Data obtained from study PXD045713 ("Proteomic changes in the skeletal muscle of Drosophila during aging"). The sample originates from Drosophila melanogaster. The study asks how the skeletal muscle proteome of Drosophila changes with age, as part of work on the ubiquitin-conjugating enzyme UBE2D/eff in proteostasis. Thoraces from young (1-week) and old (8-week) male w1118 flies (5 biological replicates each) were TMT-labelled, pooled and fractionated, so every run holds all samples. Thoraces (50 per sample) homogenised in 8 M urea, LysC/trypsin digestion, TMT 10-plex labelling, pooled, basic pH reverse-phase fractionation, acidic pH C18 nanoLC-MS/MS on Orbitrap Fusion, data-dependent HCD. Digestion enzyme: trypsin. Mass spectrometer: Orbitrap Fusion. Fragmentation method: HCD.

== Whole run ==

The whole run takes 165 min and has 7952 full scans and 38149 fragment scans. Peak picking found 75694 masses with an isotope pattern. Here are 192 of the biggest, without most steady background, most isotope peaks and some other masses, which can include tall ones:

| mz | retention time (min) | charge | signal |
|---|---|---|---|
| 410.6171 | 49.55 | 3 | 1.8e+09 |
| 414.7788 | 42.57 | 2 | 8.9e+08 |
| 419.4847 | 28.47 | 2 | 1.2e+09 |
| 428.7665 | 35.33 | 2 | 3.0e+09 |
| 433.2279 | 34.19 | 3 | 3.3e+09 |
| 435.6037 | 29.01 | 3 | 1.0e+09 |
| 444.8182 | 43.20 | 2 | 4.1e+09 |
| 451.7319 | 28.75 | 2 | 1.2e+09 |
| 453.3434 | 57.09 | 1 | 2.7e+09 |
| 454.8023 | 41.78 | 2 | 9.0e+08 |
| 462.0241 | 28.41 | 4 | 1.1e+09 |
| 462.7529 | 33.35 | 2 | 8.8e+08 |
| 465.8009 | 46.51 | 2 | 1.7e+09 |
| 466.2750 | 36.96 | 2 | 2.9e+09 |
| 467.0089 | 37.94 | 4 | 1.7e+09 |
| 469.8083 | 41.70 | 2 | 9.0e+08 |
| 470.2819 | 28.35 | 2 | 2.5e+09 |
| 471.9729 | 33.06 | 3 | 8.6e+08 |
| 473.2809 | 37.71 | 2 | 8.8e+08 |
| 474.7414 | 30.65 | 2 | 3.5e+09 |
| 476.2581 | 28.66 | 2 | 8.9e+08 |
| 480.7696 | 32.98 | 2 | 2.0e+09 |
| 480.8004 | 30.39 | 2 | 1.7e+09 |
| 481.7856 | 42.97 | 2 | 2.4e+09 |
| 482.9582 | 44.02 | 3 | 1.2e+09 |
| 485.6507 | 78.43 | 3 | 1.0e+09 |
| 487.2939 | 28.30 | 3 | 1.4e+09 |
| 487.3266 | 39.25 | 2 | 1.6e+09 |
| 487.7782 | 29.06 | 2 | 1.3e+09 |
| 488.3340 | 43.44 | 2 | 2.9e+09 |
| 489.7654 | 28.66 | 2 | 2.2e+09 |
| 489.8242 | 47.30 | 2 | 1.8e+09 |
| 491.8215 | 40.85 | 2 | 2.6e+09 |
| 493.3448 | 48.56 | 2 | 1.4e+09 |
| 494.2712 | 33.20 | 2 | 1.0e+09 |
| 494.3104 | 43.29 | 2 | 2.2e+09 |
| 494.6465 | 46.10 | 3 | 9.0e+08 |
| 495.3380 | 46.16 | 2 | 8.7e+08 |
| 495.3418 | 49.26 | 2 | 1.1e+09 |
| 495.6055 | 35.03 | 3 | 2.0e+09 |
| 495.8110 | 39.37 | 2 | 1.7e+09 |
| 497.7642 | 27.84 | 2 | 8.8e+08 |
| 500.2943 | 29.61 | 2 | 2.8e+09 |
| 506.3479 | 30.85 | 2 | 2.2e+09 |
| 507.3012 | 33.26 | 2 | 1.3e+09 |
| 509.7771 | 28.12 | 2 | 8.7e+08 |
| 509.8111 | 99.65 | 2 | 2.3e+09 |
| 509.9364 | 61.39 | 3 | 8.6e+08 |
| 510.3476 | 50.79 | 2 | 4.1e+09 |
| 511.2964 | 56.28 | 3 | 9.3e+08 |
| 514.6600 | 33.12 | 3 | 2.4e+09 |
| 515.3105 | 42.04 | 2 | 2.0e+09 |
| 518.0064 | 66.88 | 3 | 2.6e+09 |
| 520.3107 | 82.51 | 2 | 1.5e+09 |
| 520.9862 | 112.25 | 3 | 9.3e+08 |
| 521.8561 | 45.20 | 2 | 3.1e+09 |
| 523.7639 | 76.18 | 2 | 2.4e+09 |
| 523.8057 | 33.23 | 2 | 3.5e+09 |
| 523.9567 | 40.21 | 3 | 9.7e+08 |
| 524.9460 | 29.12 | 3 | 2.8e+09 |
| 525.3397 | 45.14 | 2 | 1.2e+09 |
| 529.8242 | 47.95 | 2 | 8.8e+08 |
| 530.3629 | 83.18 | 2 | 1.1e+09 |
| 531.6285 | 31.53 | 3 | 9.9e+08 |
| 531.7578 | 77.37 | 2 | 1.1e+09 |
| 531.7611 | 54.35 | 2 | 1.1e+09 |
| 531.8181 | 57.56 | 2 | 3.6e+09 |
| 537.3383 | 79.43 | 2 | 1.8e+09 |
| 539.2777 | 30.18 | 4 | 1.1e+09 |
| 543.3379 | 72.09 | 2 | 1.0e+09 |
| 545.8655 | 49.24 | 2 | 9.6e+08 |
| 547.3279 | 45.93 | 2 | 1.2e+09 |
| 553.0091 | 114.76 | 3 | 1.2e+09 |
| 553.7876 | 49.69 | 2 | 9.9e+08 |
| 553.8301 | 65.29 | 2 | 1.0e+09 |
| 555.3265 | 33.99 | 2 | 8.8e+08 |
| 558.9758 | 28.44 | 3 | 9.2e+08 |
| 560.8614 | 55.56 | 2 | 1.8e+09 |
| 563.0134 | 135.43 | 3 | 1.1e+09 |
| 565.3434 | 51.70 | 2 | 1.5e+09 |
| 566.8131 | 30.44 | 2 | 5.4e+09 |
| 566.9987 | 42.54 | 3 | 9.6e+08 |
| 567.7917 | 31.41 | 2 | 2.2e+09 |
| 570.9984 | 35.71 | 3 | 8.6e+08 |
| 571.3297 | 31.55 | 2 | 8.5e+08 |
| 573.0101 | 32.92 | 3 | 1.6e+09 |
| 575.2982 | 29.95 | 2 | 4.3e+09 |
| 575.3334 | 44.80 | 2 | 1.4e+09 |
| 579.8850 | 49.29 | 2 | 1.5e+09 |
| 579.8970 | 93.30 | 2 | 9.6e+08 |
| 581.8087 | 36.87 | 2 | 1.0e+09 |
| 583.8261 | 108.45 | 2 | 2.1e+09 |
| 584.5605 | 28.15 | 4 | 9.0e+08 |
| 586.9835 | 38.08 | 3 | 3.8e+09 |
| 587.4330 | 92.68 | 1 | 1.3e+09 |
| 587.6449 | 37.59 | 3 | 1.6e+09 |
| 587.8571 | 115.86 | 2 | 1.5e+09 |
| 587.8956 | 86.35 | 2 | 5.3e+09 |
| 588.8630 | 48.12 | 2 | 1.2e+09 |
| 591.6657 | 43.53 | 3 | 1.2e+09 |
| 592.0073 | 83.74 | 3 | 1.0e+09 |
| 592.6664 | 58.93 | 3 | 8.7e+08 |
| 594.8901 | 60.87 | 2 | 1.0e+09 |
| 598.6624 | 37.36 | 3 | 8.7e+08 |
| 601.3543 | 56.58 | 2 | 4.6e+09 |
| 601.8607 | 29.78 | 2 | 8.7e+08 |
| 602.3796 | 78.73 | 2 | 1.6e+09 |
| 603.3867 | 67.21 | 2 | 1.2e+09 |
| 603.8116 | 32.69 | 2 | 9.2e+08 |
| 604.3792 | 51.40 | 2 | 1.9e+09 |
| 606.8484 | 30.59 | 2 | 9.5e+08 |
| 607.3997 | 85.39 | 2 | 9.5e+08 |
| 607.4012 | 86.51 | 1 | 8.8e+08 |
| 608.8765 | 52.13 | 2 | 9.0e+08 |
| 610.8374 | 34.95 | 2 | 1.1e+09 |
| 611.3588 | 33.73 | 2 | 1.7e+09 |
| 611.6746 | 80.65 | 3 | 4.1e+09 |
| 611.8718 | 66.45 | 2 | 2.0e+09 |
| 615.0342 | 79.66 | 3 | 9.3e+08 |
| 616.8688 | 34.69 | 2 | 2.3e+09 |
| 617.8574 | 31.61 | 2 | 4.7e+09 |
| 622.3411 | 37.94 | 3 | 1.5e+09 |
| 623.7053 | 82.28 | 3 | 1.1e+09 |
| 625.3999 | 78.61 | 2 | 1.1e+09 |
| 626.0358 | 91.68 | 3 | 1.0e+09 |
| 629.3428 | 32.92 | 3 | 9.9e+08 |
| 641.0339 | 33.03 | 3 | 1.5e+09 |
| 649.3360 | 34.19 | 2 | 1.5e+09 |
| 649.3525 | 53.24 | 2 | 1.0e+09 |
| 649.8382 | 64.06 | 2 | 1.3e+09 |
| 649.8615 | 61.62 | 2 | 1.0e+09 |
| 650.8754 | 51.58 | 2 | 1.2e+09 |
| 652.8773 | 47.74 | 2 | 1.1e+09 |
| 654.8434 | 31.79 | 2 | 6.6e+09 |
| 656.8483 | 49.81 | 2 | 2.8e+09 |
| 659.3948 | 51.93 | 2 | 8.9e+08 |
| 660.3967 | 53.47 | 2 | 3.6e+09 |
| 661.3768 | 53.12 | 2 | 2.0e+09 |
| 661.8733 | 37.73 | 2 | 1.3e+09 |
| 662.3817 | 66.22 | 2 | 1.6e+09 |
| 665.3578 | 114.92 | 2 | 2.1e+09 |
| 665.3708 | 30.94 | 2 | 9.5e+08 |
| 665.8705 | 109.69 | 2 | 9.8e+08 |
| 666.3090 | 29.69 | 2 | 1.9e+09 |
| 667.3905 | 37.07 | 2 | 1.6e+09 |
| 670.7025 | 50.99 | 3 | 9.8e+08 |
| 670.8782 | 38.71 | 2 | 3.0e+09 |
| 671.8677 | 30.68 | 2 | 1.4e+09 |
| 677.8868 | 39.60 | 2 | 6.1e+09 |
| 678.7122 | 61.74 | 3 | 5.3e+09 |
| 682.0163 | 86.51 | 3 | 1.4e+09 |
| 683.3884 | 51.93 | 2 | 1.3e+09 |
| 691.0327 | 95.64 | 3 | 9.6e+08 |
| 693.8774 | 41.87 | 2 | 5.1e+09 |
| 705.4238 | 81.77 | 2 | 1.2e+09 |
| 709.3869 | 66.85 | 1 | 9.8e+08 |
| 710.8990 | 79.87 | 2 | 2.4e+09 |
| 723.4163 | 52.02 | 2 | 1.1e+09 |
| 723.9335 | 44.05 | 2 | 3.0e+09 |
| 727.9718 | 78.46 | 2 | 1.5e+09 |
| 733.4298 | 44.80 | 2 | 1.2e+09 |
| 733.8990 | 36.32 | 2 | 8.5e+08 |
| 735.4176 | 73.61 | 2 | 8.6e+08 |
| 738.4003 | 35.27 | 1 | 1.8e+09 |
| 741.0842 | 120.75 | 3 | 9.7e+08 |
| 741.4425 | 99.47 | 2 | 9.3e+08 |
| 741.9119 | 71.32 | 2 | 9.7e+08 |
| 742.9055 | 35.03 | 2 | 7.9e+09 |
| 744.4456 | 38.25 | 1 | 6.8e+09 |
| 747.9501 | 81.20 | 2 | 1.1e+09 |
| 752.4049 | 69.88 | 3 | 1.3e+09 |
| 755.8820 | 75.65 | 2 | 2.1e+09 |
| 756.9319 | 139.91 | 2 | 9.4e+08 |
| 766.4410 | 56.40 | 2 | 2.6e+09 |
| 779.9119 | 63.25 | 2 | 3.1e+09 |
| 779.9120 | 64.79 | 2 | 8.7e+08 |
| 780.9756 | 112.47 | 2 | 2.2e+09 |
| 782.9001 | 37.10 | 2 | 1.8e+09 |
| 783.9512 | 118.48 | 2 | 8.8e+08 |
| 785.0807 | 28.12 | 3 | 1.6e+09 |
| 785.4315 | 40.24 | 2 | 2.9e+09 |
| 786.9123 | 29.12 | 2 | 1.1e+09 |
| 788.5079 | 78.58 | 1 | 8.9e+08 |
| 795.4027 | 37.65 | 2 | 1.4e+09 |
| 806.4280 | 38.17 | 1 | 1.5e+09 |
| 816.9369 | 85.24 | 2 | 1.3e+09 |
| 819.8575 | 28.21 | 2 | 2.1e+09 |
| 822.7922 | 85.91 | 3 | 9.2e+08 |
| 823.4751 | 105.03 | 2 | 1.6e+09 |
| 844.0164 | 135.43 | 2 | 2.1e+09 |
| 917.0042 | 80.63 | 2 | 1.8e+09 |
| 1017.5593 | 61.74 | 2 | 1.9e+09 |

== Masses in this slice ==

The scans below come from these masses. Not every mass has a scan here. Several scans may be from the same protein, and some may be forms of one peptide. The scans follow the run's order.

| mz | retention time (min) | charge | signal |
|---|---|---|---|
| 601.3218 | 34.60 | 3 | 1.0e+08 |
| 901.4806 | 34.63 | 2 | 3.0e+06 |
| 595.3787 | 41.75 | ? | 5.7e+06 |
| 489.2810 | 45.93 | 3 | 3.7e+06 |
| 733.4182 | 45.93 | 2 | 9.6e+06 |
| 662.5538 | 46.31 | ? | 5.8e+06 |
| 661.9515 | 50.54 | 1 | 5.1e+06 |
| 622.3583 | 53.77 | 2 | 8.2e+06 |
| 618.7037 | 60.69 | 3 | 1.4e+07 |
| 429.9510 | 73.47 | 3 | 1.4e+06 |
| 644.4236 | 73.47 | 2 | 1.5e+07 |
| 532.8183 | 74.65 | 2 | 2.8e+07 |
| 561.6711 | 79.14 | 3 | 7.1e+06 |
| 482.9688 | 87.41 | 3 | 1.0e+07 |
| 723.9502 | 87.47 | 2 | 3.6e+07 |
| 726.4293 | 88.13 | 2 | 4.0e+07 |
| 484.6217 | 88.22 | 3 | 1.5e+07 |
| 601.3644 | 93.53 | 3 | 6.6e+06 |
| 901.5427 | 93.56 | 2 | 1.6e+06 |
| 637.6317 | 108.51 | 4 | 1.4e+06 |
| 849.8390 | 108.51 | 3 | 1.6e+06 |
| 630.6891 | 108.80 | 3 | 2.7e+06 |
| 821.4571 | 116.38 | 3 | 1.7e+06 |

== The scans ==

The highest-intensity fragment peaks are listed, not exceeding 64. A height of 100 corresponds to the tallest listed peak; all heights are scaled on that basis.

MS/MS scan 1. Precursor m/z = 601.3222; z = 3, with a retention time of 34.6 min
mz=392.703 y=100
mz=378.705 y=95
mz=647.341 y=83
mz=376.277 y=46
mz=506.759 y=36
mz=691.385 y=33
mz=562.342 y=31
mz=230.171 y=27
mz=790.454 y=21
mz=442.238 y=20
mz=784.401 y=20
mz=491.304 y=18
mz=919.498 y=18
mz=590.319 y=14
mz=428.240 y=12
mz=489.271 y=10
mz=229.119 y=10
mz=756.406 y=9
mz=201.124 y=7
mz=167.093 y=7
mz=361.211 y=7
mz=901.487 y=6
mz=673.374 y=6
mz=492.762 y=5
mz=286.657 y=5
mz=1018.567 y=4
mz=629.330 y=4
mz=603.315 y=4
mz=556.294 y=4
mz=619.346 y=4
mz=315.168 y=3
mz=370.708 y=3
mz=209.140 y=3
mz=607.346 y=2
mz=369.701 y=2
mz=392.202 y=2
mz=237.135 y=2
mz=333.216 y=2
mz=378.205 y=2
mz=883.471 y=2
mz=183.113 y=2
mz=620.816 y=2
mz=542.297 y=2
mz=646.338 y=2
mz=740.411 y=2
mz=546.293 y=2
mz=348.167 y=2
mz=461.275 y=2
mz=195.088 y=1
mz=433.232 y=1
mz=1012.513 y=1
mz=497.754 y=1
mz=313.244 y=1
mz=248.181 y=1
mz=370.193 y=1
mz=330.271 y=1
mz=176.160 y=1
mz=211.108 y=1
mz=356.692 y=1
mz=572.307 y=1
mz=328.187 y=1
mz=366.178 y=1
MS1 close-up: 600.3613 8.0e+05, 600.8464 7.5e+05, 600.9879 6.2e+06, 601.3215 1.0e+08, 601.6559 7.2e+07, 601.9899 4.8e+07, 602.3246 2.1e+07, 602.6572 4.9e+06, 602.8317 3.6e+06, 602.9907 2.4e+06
Putative peptide: (+229.16)-MQTGHVEVEADK(+229.16) [confident]
Explained peaks: 392.703 = b5++ | 647.341 = b4 | 376.277 = y1 | 506.759 = b7++ | 691.385 = y4 | 562.342 = y3 | 230.171 = intact tag | 790.454 = y5 | 442.238 = b6++ | 784.401 = b5 | 491.304 = y2 | 919.498 = y6 | 590.319 = b3 | 489.271 = b2 | 229.119 = internal VE | 756.406 = a5 | 201.124 = internal VE-CO | 167.093 = internal GH-CO | 361.211 = b1 | 901.487 = y6-H2O | 673.374 = y4-H2O | 1018.567 = y7 | 629.330 = b4-H2O | 556.294 = b8++ | 619.346 = a4 | 209.140 = internal HV-CO | 237.135 = internal HV | 333.216 = a1 | 883.471 = b6 | 620.816 = b9++ | 348.167 = internal HVE-H2O | 461.275 = a2 | 195.088 = internal GH | 433.232 = b6-H2O++ | 1012.513 = b7 | 497.754 = b7-H2O++ | 211.108 = internal VE-H2O | 572.307 = b3-H2O | 328.187 = internal VEV | 366.178 = internal HVE

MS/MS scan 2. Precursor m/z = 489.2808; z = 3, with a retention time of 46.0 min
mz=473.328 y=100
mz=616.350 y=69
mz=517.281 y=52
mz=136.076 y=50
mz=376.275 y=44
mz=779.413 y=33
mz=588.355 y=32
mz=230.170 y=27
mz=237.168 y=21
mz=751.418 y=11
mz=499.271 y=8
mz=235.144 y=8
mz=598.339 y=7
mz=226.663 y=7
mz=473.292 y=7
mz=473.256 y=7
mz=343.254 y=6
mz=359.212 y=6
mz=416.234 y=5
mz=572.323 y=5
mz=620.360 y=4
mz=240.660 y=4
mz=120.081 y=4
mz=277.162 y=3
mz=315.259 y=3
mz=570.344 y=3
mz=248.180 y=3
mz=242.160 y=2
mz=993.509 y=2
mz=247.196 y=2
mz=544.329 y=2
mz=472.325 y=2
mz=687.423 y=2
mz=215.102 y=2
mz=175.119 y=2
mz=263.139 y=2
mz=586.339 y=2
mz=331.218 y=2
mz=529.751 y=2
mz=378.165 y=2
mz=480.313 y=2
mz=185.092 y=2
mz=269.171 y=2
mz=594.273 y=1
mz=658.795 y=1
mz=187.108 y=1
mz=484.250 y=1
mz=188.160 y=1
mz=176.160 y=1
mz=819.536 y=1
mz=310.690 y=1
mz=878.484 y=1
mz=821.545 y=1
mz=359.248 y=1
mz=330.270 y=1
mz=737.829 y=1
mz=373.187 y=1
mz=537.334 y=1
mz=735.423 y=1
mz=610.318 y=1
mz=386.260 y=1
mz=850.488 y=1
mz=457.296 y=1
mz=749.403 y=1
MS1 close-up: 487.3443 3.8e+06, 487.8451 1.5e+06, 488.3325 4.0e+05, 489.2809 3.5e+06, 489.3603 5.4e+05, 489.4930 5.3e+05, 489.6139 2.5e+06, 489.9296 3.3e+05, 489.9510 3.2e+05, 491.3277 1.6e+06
Putative peptide: (+229.16)-EGTVYVDPK(+229.16) [confident]
Explained peaks: 473.328 = y2 | 616.350 = b4 | 517.281 = b3 | 136.076 = immonium Y | 376.275 = y1 | 779.413 = b5 | 588.355 = y3 | 230.170 = intact tag | 237.168 = y2++ | 751.418 = a5 | 499.271 = b3-H2O | 235.144 = internal VY-CO | 598.339 = b4-H2O | 359.212 = b1 | 416.234 = b2 | 570.344 = y3-H2O | 993.509 = b7 | 687.423 = y4 | 215.102 = internal VD | 263.139 = internal VY | 331.218 = a1 | 378.165 = internal YVD | 187.108 = internal VD-CO | 878.484 = b6 | 359.248 = y1-NH3 | 850.488 = y5

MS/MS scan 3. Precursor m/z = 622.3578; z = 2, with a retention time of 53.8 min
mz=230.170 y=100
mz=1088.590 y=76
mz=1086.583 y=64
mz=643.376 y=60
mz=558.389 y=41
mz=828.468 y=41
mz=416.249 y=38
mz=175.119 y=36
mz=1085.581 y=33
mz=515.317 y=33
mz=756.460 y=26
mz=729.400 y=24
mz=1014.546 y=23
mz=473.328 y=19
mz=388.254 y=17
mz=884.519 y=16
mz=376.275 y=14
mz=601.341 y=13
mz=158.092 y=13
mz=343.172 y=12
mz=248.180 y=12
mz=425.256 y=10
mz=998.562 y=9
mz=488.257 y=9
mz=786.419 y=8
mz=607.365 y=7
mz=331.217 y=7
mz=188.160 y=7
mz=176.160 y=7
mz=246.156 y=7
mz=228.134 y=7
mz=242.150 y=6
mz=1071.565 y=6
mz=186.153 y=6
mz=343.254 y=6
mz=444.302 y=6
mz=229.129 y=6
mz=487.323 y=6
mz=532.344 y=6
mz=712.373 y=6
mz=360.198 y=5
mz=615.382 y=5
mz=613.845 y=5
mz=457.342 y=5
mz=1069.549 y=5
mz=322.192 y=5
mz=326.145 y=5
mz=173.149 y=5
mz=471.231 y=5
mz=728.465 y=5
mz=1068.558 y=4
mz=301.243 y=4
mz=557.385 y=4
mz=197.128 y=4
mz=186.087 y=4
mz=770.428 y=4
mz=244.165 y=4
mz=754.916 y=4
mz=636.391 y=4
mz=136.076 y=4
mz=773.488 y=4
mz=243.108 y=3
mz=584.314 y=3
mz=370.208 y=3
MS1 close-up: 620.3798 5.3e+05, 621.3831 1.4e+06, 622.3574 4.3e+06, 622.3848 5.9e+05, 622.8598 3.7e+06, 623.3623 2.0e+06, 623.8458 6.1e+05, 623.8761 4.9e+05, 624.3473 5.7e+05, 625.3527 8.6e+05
Putative peptide: (+229.16)-WVQLQNAR [confident]
Explained peaks: 230.170 = intact tag | 643.376 = b3 | 828.468 = y7 | 416.249 = b1 | 175.119 = y1 | 515.317 = b2 | 756.460 = b4 | 729.400 = y6 | 388.254 = a1 | 884.519 = b5 | 601.341 = y5 | 158.092 = y1-NH3 | 343.172 = y3-NH3 | 998.562 = b6 | 488.257 = y4 | 246.156 = y2 | 228.134 = internal VQ | 242.150 = internal QL | 229.129 = y2-NH3 | 487.323 = a2 | 712.373 = y6-NH3 | 360.198 = y3 | 615.382 = a3 | 613.845 = prec-NH3++ | 471.231 = y4-NH3 | 728.465 = a4 | 186.087 = internal NA | 243.108 = internal QN | 584.314 = y5-NH3 | 370.208 = internal QLQ

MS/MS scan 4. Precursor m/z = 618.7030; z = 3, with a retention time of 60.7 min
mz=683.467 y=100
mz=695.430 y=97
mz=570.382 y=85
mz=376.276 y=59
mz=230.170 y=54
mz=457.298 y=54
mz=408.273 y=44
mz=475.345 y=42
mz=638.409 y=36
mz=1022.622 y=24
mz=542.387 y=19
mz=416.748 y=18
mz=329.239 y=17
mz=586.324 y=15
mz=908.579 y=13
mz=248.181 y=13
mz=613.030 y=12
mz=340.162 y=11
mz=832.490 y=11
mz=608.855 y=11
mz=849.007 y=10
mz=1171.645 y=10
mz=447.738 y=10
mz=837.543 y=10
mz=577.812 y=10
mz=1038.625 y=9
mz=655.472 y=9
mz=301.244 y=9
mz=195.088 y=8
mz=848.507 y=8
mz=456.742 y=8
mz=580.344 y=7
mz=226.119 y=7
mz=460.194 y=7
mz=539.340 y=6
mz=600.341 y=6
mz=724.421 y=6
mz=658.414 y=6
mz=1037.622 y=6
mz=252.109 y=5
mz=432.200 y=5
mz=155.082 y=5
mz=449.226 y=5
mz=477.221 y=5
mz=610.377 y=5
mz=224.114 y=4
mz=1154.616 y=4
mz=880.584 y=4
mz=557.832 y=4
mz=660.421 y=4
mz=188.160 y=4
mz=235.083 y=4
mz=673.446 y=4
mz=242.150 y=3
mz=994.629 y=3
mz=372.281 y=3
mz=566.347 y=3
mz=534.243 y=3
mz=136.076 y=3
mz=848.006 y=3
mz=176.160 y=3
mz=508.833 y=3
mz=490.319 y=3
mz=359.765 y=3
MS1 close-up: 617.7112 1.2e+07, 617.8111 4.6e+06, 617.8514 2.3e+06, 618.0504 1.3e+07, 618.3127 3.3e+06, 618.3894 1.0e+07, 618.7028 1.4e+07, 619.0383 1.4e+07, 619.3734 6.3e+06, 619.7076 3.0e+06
Putative peptide: (+229.16)-VQIIPGANHGYVK(+229.16) [confident]
Explained peaks: 683.467 = b4 | 695.430 = y4 | 570.382 = b3 | 376.276 = y1 | 230.170 = intact tag | 457.298 = b2 | 475.345 = y2 | 638.409 = y3 | 1022.622 = b8 | 542.387 = a3 | 416.748 = y5++ | 329.239 = b1 | 586.324 = y9++ | 908.579 = b7 | 613.030 = prec-NH3+++ | 340.162 = internal PGAN | 832.490 = y5 | 608.855 = b10++ | 1171.645 = y9 | 837.543 = b6 | 577.812 = y9-NH3++ | 655.472 = a4 | 301.244 = a1 | 195.088 = internal HG | 580.344 = b9++ | 226.119 = internal PGA | 600.341 = b10-NH3++ | 252.109 = internal NH | 155.082 = internal PG | 477.221 = internal PGANH | 224.114 = internal NH-CO | 1154.616 = y9-NH3 | 880.584 = a7 | 242.150 = internal QI | 994.629 = a8 | 534.243 = internal PGANHG | 136.076 = immonium Y

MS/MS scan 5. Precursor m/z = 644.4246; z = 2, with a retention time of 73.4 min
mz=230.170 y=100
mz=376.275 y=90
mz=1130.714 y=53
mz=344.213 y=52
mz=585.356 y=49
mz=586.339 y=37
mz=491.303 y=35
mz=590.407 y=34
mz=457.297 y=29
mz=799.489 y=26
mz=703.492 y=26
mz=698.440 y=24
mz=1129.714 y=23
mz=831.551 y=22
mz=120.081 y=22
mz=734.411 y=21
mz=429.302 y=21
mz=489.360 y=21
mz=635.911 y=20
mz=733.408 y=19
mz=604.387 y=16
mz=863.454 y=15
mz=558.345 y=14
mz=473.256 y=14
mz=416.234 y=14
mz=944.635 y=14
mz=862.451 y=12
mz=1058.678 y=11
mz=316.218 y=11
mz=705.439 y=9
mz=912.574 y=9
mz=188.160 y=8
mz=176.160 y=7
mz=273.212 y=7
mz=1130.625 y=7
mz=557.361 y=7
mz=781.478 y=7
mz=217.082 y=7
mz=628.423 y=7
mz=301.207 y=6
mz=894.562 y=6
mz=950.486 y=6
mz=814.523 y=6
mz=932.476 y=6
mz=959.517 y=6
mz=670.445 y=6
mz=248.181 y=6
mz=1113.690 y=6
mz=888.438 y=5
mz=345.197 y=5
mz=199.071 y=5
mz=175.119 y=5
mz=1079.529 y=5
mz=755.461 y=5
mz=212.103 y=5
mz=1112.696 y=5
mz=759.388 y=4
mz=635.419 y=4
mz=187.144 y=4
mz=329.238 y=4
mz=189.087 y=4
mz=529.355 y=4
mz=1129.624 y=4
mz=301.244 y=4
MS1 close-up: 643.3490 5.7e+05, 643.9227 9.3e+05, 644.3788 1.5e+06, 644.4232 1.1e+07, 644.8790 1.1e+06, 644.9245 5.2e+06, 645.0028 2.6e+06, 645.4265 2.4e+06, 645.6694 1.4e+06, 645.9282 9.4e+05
Putative peptide: (+229.16)-NIQLTIK(+229.16) [confident]
Explained peaks: 230.170 = intact tag | 376.275 = y1 | 344.213 = b1 | 585.356 = b3 | 590.407 = y3 | 457.297 = b2 | 799.489 = b5 | 703.492 = y4 | 698.440 = b4 | 831.551 = y5 | 429.302 = a2 | 489.360 = y2 | 635.911 = prec-NH3++ | 944.635 = y6 | 316.218 = a1 | 912.574 = b6 | 557.361 = a3 | 781.478 = b5-H2O | 894.562 = b6-H2O | 814.523 = y5-NH3 | 670.445 = a4 | 635.419 = prec-H2O++

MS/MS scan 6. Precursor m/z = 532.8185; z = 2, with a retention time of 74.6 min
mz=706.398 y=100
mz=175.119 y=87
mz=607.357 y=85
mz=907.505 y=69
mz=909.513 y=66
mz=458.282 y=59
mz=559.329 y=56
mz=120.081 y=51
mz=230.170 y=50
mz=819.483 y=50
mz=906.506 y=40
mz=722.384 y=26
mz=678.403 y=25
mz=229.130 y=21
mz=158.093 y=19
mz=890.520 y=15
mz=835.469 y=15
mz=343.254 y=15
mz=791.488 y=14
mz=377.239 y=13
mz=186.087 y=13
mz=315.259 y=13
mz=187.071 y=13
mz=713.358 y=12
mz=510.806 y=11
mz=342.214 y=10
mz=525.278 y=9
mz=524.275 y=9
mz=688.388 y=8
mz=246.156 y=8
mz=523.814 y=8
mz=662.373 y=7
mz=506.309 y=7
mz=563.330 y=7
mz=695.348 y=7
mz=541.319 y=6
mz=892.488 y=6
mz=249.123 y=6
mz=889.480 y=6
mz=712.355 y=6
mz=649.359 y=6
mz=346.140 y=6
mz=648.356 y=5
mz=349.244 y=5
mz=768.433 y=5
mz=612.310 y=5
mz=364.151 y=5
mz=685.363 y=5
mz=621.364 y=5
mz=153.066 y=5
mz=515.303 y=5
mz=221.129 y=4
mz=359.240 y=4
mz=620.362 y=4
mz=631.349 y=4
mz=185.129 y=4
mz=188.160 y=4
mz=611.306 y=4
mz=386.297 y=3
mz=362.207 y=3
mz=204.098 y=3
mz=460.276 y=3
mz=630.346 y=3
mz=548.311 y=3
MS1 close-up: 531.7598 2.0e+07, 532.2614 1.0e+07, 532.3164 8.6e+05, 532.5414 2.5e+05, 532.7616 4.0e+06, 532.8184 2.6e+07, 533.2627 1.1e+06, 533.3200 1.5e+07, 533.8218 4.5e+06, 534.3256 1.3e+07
Putative peptide: (+229.16)-LDTFLAR [confident]
Explained peaks: 706.398 = b4 | 175.119 = y1 | 607.357 = y5 | 458.282 = b2 | 559.329 = b3 | 120.081 = immonium F | 230.170 = intact tag | 819.483 = b5 | 722.384 = y6 | 678.403 = a4 | 229.130 = y2-NH3 | 158.093 = y1-NH3 | 890.520 = b6 | 343.254 = b1 | 791.488 = a5 | 315.259 = a1 | 342.214 = y3-NH3 | 688.388 = b4-H2O | 246.156 = y2 | 523.814 = prec-H2O++ | 506.309 = y4 | 541.319 = b3-H2O | 249.123 = internal TF | 346.140 = internal DTF-H2O | 364.151 = internal DTF | 221.129 = internal TF-CO | 359.240 = y3 | 185.129 = internal LA | 362.207 = internal TFL

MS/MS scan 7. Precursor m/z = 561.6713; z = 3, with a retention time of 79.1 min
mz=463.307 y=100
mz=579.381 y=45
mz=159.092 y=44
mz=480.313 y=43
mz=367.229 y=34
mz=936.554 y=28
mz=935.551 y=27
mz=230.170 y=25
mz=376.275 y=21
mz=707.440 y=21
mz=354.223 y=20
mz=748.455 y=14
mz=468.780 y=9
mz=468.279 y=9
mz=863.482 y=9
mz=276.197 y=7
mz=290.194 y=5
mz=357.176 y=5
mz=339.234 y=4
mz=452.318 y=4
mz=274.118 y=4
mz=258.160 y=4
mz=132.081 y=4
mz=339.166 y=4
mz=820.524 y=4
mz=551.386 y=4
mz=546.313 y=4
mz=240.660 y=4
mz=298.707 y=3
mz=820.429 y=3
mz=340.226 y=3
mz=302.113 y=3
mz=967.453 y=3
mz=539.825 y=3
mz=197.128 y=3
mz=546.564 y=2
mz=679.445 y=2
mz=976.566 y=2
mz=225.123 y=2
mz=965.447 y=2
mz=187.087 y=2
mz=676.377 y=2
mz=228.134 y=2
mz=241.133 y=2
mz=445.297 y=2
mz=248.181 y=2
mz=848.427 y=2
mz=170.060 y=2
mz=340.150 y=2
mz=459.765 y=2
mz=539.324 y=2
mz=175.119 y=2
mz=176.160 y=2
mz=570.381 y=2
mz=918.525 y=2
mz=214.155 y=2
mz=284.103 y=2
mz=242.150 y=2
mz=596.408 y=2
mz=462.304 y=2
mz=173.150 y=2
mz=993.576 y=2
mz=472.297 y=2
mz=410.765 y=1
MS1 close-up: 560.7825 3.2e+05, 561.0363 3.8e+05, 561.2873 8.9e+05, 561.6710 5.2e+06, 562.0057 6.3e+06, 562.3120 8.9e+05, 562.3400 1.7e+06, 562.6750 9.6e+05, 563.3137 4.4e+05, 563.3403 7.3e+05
Putative peptide: (+229.16)-HLVQLDWVSK(+229.16) [confident]
Explained peaks: 463.307 = y2 | 579.381 = b3 | 159.092 = immonium W | 480.313 = b2 | 367.229 = b1 | 936.554 = b6 iso1 | 935.551 = b6 | 230.170 = intact tag | 376.275 = y1 | 707.440 = b4 | 354.223 = b4++ | 748.455 = y4 | 468.780 = b6++ iso1 | 468.279 = b6++ | 863.482 = y5 | 290.194 = b3++ | 357.176 = internal QLD | 339.234 = a1 | 452.318 = a2 | 274.118 = internal DW-CO | 820.524 = b5 | 551.386 = a3 | 240.660 = b2++ | 302.113 = internal DW | 679.445 = a4 | 976.566 = y6 | 228.134 = internal VQ | 445.297 = y2-H2O | 459.765 = b6-NH3++ | 918.525 = b6-NH3 | 214.155 = internal QL-CO | 242.150 = internal QL | 462.304 = b2-H2O | 410.765 = b5++

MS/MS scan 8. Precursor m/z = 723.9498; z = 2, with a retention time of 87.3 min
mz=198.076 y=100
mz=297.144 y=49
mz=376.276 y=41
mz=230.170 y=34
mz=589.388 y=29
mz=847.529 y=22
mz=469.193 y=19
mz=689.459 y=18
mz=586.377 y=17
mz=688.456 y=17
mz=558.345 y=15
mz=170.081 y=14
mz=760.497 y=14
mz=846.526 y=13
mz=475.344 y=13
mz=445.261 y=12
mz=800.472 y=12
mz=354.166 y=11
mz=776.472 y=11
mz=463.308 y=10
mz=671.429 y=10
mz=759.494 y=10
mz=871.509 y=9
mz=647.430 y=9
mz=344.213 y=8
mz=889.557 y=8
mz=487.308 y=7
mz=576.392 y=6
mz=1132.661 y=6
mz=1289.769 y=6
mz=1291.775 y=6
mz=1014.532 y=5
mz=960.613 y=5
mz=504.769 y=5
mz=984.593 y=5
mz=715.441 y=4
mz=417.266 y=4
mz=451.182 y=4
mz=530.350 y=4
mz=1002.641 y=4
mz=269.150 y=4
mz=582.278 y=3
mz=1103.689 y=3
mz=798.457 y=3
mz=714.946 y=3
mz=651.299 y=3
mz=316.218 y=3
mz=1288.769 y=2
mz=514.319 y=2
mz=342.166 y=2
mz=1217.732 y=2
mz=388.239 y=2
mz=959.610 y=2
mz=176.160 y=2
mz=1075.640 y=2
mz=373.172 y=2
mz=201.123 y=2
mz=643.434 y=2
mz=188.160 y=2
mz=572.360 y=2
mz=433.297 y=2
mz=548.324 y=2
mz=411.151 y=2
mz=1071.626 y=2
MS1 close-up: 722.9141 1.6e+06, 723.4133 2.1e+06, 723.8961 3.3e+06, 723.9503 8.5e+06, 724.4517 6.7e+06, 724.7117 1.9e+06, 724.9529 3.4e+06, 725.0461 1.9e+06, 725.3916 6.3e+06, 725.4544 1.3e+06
Putative peptide: (+229.16)-NTLIEALSK(+229.16) [confident]
Explained peaks: 376.276 = y1 | 230.170 = intact tag | 558.345 = b3 | 445.261 = b2 | 800.472 = b5 | 776.472 = y5 | 463.308 = y2 | 671.429 = b4 | 871.509 = b6 | 647.430 = y4 | 344.213 = b1 | 889.557 = y6 | 576.392 = y3 | 984.593 = b7 | 715.441 = prec-NH3++ | 417.266 = a2 | 530.350 = a3 | 1002.641 = y7 | 1103.689 = y8 | 714.946 = prec-H2O++ | 316.218 = a1 | 643.434 = a4 | 1071.626 = b8

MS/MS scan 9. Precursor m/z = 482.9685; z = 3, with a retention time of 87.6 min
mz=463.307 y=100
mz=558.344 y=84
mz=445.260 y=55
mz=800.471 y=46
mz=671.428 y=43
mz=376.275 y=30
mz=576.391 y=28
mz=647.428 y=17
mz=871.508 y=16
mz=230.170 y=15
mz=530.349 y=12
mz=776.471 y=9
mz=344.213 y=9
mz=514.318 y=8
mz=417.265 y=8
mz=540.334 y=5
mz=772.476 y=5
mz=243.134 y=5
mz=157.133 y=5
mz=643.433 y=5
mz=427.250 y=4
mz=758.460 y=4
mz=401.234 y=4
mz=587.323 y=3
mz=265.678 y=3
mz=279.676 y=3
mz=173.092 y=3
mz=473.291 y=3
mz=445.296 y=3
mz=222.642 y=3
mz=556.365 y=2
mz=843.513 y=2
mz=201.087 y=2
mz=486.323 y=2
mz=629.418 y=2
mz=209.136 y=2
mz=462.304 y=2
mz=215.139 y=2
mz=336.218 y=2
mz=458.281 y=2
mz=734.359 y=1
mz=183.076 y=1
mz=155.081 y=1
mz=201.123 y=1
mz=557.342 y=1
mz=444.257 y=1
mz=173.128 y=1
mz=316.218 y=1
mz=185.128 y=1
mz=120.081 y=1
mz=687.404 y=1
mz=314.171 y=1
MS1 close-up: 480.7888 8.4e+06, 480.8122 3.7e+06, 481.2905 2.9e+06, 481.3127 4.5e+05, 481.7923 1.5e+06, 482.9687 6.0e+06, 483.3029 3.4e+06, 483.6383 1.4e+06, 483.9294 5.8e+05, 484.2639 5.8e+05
Same neutral mass as scan 8, in a different charge state and at about the same time. Recurring here: scan 8's b4, b5, b6, y1, y2, y3, y4 and y5.
Putative peptide: (+229.16)-NTLIEALSK(+229.16) [confident]
Explained peaks: 463.307 = y2 | 558.344 = b3 | 445.260 = b2 | 800.471 = b5 | 671.428 = b4 | 376.275 = y1 | 576.391 = y3 | 647.428 = y4 | 871.508 = b6 | 230.170 = intact tag | 530.349 = a3 | 776.471 = y5 | 344.213 = b1 | 417.265 = a2 | 540.334 = b3-H2O | 772.476 = a5 | 243.134 = internal IE | 157.133 = internal AL-CO | 643.433 = a4 | 427.250 = b2-H2O | 758.460 = y5-H2O | 173.092 = internal EA-CO | 445.296 = y2-H2O | 843.513 = a6 | 201.087 = internal EA | 629.418 = y4-H2O | 215.139 = internal TL | 183.076 = internal EA-H2O | 201.123 = internal LS | 173.128 = internal LS-CO | 316.218 = a1 | 185.128 = internal AL | 314.171 = internal IEA

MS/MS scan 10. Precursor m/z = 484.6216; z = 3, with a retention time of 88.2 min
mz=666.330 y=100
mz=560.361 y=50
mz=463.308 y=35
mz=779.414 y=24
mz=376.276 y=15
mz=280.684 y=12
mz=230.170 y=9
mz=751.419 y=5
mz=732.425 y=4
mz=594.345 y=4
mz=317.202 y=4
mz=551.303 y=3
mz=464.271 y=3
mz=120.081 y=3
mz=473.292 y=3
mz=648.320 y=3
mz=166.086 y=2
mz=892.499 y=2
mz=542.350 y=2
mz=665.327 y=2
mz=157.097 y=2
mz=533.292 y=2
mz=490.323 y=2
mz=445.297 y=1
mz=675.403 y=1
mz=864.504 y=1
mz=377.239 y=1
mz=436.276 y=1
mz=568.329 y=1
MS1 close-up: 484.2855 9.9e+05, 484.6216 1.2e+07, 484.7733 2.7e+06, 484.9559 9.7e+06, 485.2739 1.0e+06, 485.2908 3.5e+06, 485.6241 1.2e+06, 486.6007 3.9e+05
Putative peptide: (+229.16)-SFSDLLPSK(+229.16) [confident]
Explained peaks: 666.330 = b4 | 560.361 = y3 | 463.308 = y2 | 779.414 = b5 | 376.276 = y1 | 280.684 = y3++ | 230.170 = intact tag | 751.419 = a5 | 317.202 = b1 | 551.303 = b3 | 464.271 = b2 | 120.081 = immonium F | 648.320 = b4-H2O | 892.499 = b6 | 542.350 = y3-H2O | 533.292 = b3-H2O | 445.297 = y2-H2O | 864.504 = a6 | 436.276 = a2 | 568.329 = y8++

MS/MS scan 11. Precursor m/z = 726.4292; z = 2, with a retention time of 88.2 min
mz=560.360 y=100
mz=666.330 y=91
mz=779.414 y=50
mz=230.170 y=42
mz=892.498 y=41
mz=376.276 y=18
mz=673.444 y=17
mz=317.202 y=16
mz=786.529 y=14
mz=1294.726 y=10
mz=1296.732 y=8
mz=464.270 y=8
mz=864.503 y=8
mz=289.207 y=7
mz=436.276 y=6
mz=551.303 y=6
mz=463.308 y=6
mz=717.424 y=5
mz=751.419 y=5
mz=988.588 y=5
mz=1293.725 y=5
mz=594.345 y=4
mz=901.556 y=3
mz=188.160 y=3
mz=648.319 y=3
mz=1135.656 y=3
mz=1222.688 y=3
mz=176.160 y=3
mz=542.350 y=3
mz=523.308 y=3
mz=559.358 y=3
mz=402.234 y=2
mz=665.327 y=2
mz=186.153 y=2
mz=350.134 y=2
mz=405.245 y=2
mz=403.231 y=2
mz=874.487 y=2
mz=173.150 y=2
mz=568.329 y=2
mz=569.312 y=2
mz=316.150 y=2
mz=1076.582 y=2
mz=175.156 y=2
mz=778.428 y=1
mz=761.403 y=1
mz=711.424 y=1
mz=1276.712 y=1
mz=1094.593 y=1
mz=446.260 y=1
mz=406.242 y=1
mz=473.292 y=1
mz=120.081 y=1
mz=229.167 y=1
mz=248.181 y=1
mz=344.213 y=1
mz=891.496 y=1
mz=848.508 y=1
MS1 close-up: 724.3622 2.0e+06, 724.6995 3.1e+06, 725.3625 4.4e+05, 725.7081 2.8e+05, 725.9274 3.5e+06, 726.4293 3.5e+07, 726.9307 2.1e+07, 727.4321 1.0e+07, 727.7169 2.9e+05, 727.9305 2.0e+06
The same neutral mass as scan 10, in a different charge state and at about the same time. Shared peaks include that scan's b3, b4, b5, b6, y1, y2, y3 and y8++.
Putative peptide: (+229.16)-SFSDLLPSK(+229.16) [confident]
Explained peaks: 560.360 = y3 | 666.330 = b4 | 779.414 = b5 | 230.170 = intact tag | 892.498 = b6 | 376.276 = y1 | 673.444 = y4 | 317.202 = b1 | 786.529 = y5 | 464.270 = b2 | 864.503 = a6 | 289.207 = a1 | 436.276 = a2 | 551.303 = b3 | 463.308 = y2 | 717.424 = prec-H2O++ | 751.419 = a5 | 988.588 = y7 | 901.556 = y6 | 648.319 = b4-H2O | 1135.656 = y8 | 542.350 = y3-H2O | 523.308 = a3 | 350.134 = internal FSD | 874.487 = b6-H2O | 568.329 = y8++ | 316.150 = internal SDL | 1076.582 = b8 | 761.403 = b5-H2O | 446.260 = b2-H2O | 120.081 = immonium F

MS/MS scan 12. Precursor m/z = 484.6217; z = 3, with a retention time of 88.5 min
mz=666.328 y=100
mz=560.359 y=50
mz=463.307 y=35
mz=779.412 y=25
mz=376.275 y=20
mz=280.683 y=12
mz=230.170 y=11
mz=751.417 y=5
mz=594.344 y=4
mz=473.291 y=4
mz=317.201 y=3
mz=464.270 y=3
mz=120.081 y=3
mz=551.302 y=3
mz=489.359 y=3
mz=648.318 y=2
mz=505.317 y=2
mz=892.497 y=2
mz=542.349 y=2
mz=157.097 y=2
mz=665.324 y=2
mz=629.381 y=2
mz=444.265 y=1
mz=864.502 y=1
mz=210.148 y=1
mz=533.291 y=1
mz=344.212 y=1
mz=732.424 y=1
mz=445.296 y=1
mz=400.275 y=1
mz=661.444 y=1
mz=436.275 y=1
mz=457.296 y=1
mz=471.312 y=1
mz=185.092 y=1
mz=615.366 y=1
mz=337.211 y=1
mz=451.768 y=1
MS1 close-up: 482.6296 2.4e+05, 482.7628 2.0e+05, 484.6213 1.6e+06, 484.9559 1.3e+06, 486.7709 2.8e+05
The same precursor as scan 10 and at about the same time. Recurring here: scan 10's b3, b4, b5, b6, y1, y2, y3 and y3++.
Putative peptide: (+229.16)-SFSDLLPSK(+229.16) [confident]
Explained peaks: 666.328 = b4 | 560.359 = y3 | 463.307 = y2 | 779.412 = b5 | 376.275 = y1 | 280.683 = y3++ | 230.170 = intact tag | 751.417 = a5 | 317.201 = b1 | 464.270 = b2 | 120.081 = immonium F | 551.302 = b3 | 648.318 = b4-H2O | 892.497 = b6 | 542.349 = y3-H2O | 157.097 = internal PS-CO | 864.502 = a6 | 533.291 = b3-H2O | 445.296 = y2-H2O | 436.275 = a2 | 185.092 = internal PS

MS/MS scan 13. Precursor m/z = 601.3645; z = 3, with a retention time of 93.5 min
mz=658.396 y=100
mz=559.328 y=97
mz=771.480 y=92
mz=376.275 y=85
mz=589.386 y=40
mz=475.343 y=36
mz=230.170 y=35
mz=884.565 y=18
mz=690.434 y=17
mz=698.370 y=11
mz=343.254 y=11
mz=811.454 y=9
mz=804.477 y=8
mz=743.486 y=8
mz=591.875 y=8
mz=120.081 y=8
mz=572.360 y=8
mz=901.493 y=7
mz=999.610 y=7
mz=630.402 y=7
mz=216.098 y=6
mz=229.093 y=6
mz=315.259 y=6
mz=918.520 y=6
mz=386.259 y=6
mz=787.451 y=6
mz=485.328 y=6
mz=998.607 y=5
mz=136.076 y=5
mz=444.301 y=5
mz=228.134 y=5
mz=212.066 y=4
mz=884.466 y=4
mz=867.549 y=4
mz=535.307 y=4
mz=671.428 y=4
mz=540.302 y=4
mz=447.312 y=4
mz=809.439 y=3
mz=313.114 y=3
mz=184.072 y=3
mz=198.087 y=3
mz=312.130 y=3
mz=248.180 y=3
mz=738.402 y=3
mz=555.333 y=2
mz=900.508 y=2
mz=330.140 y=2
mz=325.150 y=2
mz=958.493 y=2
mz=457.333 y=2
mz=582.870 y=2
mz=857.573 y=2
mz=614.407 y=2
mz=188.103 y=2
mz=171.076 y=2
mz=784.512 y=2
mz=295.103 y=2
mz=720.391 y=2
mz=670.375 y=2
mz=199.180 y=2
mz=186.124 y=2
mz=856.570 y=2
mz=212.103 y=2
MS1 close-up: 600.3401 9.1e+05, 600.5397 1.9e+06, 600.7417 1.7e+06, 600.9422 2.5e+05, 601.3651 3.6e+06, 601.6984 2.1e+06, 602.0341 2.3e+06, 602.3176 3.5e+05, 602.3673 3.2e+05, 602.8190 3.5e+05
Putative peptide: (+229.16)-ITDVLLNNTNVK(+229.16) [confident]
Explained peaks: 658.396 = b4 | 559.328 = b3 | 771.480 = b5 | 376.275 = y1 | 589.386 = y3 | 475.343 = y2 | 230.170 = intact tag | 884.565 = b6 | 690.434 = y4 | 343.254 = b1 | 804.477 = y5 | 743.486 = a5 | 572.360 = y3-NH3 | 901.493 = y6-NH3 | 999.610 = b7 iso1 | 630.402 = a4 | 216.098 = internal NT | 229.093 = internal NN | 315.259 = a1 | 918.520 = y6 | 787.451 = y5-NH3 | 998.607 = b7 | 444.301 = b2 | 228.134 = internal LN | 198.087 = internal NT-H2O | 312.130 = internal NNT-H2O | 900.508 = y6-H2O | 330.140 = internal NNT | 457.333 = y2-H2O | 857.573 = a6 iso1 | 188.103 = internal NT-CO | 856.570 = a6

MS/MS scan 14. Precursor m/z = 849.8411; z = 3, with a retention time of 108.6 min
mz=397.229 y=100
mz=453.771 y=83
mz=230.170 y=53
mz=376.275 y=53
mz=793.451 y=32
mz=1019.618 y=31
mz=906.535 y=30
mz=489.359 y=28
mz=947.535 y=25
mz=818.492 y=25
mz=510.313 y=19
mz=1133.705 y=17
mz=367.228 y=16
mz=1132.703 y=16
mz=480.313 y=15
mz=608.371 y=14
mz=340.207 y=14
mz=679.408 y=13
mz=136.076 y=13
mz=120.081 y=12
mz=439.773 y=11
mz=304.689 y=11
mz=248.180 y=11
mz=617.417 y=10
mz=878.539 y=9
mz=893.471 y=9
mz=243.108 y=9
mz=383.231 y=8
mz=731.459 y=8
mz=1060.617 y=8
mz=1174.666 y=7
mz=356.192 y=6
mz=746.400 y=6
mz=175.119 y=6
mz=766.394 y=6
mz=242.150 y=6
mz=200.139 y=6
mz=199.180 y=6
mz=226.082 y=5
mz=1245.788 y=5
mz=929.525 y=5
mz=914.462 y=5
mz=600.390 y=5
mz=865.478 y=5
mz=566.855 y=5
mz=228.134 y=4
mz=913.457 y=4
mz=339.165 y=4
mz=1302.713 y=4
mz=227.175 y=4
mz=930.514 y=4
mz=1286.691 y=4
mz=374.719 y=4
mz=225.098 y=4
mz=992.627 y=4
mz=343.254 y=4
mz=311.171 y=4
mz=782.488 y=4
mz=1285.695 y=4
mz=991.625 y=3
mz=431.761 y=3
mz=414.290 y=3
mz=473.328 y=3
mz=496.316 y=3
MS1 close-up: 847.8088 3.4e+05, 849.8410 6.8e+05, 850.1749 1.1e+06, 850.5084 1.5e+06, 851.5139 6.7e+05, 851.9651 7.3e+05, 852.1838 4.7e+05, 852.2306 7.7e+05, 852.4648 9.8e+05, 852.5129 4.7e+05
Putative peptide: (+229.16)-HLQANLLLIQNIESNQLK(+229.16) [confident]
Explained peaks: 397.229 = b5++ | 453.771 = b6++ | 230.170 = intact tag | 376.275 = y1 | 793.451 = b5 | 1019.618 = b7 | 906.535 = b6 | 489.359 = y2 | 947.535 = y6 | 818.492 = y5 | 510.313 = b7++ | 1133.705 = b8 iso1 | 367.228 = b1 | 1132.703 = b8 | 480.313 = b2 | 608.371 = b3 | 340.207 = b4++ | 679.408 = b4 | 304.689 = b3++ | 617.417 = y3 | 878.539 = a6 | 243.108 = internal QN | 731.459 = y4 | 1060.617 = y7 | 1174.666 = y8 | 356.192 = internal IQN | 242.150 = internal LQ | 200.139 = internal NL-CO | 199.180 = internal LL-CO | 1245.788 = b9 | 929.525 = y6-H2O | 600.390 = y3-NH3 | 566.855 = b8++ | 228.134 = internal NL | 1302.713 = y9 | 227.175 = internal LL | 930.514 = y6-NH3 | 1286.691 = y9-NH3 iso1 | 992.627 = a7 iso1 | 1285.695 = y9-NH3 | 991.625 = a7

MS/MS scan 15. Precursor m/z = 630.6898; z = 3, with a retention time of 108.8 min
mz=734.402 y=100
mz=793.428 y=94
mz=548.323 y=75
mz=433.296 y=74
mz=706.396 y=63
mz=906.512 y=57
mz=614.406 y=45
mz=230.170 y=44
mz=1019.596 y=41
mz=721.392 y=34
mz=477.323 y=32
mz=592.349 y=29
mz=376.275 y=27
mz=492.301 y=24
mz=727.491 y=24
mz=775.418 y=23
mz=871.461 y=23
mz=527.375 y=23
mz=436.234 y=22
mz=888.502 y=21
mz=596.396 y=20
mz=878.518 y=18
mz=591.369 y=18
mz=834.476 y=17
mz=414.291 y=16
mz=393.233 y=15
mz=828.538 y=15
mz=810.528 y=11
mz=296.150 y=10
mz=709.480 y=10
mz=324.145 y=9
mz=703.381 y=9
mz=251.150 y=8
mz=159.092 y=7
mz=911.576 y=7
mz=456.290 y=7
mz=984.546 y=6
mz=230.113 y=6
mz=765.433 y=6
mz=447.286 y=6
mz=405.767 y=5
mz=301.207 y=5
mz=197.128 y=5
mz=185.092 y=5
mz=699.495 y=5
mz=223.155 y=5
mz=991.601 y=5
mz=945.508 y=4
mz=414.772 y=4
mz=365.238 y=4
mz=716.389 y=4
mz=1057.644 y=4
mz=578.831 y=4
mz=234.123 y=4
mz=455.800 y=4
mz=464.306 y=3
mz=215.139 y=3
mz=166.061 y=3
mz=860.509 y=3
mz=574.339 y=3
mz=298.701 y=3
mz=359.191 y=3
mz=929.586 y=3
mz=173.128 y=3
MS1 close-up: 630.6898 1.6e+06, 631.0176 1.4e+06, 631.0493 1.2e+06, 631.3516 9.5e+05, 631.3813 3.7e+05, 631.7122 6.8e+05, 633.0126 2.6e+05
Putative peptide: (+229.16)-YVVDSILHWDGK(+229.16) [confident]
Explained peaks: 734.402 = y4 | 793.428 = b5 | 548.323 = y3 | 433.296 = y2 | 706.396 = b4 | 906.512 = b6 | 230.170 = intact tag | 1019.596 = b7 | 376.275 = y1 | 492.301 = b2 | 775.418 = b5-H2O | 871.461 = y5 | 436.234 = y5++ | 888.502 = b6-H2O | 878.518 = a6 | 591.369 = b3 | 393.233 = b1 | 296.150 = internal HW-CO | 324.145 = internal HW | 251.150 = internal LH | 159.092 = immonium W | 984.546 = y6 | 765.433 = a5 | 223.155 = internal LH-CO | 991.601 = a7 | 365.238 = a1 | 716.389 = y4-H2O | 578.831 = b8++ | 464.306 = a2 | 359.191 = y4-NH3++

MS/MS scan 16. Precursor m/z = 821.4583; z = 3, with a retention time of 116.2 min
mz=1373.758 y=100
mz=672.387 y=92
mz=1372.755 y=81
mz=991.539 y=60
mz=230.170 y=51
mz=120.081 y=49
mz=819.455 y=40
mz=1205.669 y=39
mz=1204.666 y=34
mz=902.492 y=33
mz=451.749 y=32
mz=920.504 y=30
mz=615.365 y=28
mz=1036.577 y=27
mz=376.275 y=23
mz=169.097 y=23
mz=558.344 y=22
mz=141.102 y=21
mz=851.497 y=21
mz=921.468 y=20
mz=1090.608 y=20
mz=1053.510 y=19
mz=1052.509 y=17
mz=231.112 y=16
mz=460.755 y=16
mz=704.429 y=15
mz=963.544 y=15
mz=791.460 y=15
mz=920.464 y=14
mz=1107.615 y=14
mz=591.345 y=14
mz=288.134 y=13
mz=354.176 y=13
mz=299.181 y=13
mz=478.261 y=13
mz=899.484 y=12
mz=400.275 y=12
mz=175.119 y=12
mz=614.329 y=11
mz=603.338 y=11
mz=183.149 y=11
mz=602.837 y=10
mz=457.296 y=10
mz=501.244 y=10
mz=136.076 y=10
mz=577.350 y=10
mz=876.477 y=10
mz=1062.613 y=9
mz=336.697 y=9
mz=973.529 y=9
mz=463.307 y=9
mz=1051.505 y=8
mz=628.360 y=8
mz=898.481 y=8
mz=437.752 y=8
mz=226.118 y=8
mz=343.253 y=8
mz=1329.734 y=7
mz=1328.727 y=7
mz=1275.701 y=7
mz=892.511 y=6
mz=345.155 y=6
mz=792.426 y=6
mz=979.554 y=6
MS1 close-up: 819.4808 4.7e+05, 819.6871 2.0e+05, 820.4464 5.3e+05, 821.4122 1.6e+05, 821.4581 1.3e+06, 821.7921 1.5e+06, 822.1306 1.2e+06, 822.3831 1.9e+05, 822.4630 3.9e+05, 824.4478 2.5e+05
Putative peptide: (+229.16)-GLGTGGFTAVPAPAGQFIITTTR [confident]
Explained peaks: 1373.758 = y13 iso1 | 672.387 = b6 | 1372.755 = y13 | 991.539 = b9 | 230.170 = intact tag | 120.081 = immonium F | 819.455 = b7 | 1205.669 = y11 iso1 | 1204.666 = y11 | 902.492 = b8-H2O | 920.504 = b8 | 615.365 = b5 | 1036.577 = y9 | 169.097 = internal PA | 558.344 = b4 | 141.102 = internal PA-CO | 851.497 = y7 | 1090.608 = b10 | 704.429 = y6 | 963.544 = a9 | 791.460 = a7 | 1107.615 = y10 | 591.345 = y5 | 354.176 = internal PAGQ | 478.261 = y4 | 400.275 = b2 | 175.119 = y1 | 614.329 = internal PAGQFI | 603.338 = y11++ iso1 | 602.837 = y11++ | 457.296 = b3 | 501.244 = internal PAGQF | 1062.613 = a10 | 973.529 = b9-H2O | 226.118 = internal PAG | 1275.701 = y12 | 892.511 = a8 | 979.554 = y8

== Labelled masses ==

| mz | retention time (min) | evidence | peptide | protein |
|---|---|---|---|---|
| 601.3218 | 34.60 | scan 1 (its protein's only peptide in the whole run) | (+229.16)-MQTGHVEVEADK(+229.16) | AspRS-m (rests on one peptide) |
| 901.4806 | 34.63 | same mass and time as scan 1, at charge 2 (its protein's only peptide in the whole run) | (+229.16)-MQTGHVEVEADK(+229.16) | AspRS-m (rests on one peptide) |
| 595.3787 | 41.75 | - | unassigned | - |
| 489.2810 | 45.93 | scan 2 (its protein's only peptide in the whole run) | (+229.16)-EGTVYVDPK(+229.16) | GH01208p (Q7K3Z8) (rests on one peptide) |
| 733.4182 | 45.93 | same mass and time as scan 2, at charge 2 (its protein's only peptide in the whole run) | (+229.16)-EGTVYVDPK(+229.16) | GH01208p (Q7K3Z8) (rests on one peptide) |
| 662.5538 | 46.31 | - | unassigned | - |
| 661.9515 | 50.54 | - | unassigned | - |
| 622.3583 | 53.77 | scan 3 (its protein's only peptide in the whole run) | (+229.16)-WVQLQNAR | TrpRS-m (rests on one peptide) |
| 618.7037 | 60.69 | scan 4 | (+229.16)-VQIIPGANHGYVK(+229.16) | Rbcn-3A |
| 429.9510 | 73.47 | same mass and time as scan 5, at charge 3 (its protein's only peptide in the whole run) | (+229.16)-NIQLTIK(+229.16) | Nazo (rests on one peptide) |
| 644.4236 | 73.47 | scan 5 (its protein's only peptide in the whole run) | (+229.16)-NIQLTIK(+229.16) | Nazo (rests on one peptide) |
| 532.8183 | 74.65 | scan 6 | (+229.16)-LDTFLAR | SPoCk |
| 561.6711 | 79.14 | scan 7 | (+229.16)-HLVQLDWVSK(+229.16) | Rbcn-3A |
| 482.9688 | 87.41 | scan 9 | (+229.16)-NTLIEALSK(+229.16) | TppII |
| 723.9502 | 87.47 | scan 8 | (+229.16)-NTLIEALSK(+229.16) | TppII |
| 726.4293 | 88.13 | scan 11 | (+229.16)-SFSDLLPSK(+229.16) | TppII |
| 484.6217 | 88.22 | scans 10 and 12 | (+229.16)-SFSDLLPSK(+229.16) | TppII |
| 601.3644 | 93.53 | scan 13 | (+229.16)-ITDVLLNNTNVK(+229.16) | SPoCk |
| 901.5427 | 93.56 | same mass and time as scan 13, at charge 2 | (+229.16)-ITDVLLNNTNVK(+229.16) | SPoCk |
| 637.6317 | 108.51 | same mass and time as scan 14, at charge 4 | (+229.16)-HLQANLLLIQNIESNQLK(+229.16) | TppII |
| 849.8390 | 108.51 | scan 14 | (+229.16)-HLQANLLLIQNIESNQLK(+229.16) | TppII |
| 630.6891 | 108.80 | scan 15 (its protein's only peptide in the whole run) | (+229.16)-YVVDSILHWDGK(+229.16) | ome (rests on one peptide) |
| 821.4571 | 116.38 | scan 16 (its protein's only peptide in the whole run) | (+229.16)-GLGTGGFTAVPAPAGQFIITTTR | 3'(2'),5'-bisphosphate nucleotidase 1 (Q9VAG9) (rests on one peptide) |

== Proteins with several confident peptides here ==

- Scans 4 and 7: 2 peptides of Uncharacterized protein DmX (Rbcn-3A, Q24593). These scans cover residues 47-59 and 1411-1420 of its 3429 residues.
- Scans 6 and 13: 2 peptides of P-type Ca(2+) transporter (SPoCk, M9PG15). These scans cover residues 232-238 and 283-294 of its 1062 residues.
- Scans 8, 9, 10, 11, 12 and 14: 3 peptides of Tripeptidyl-peptidase 2 (TppII, Q9V6K1). These scans cover residues 209-217, 1227-1244 and 1325-1333 of its 1441 residues.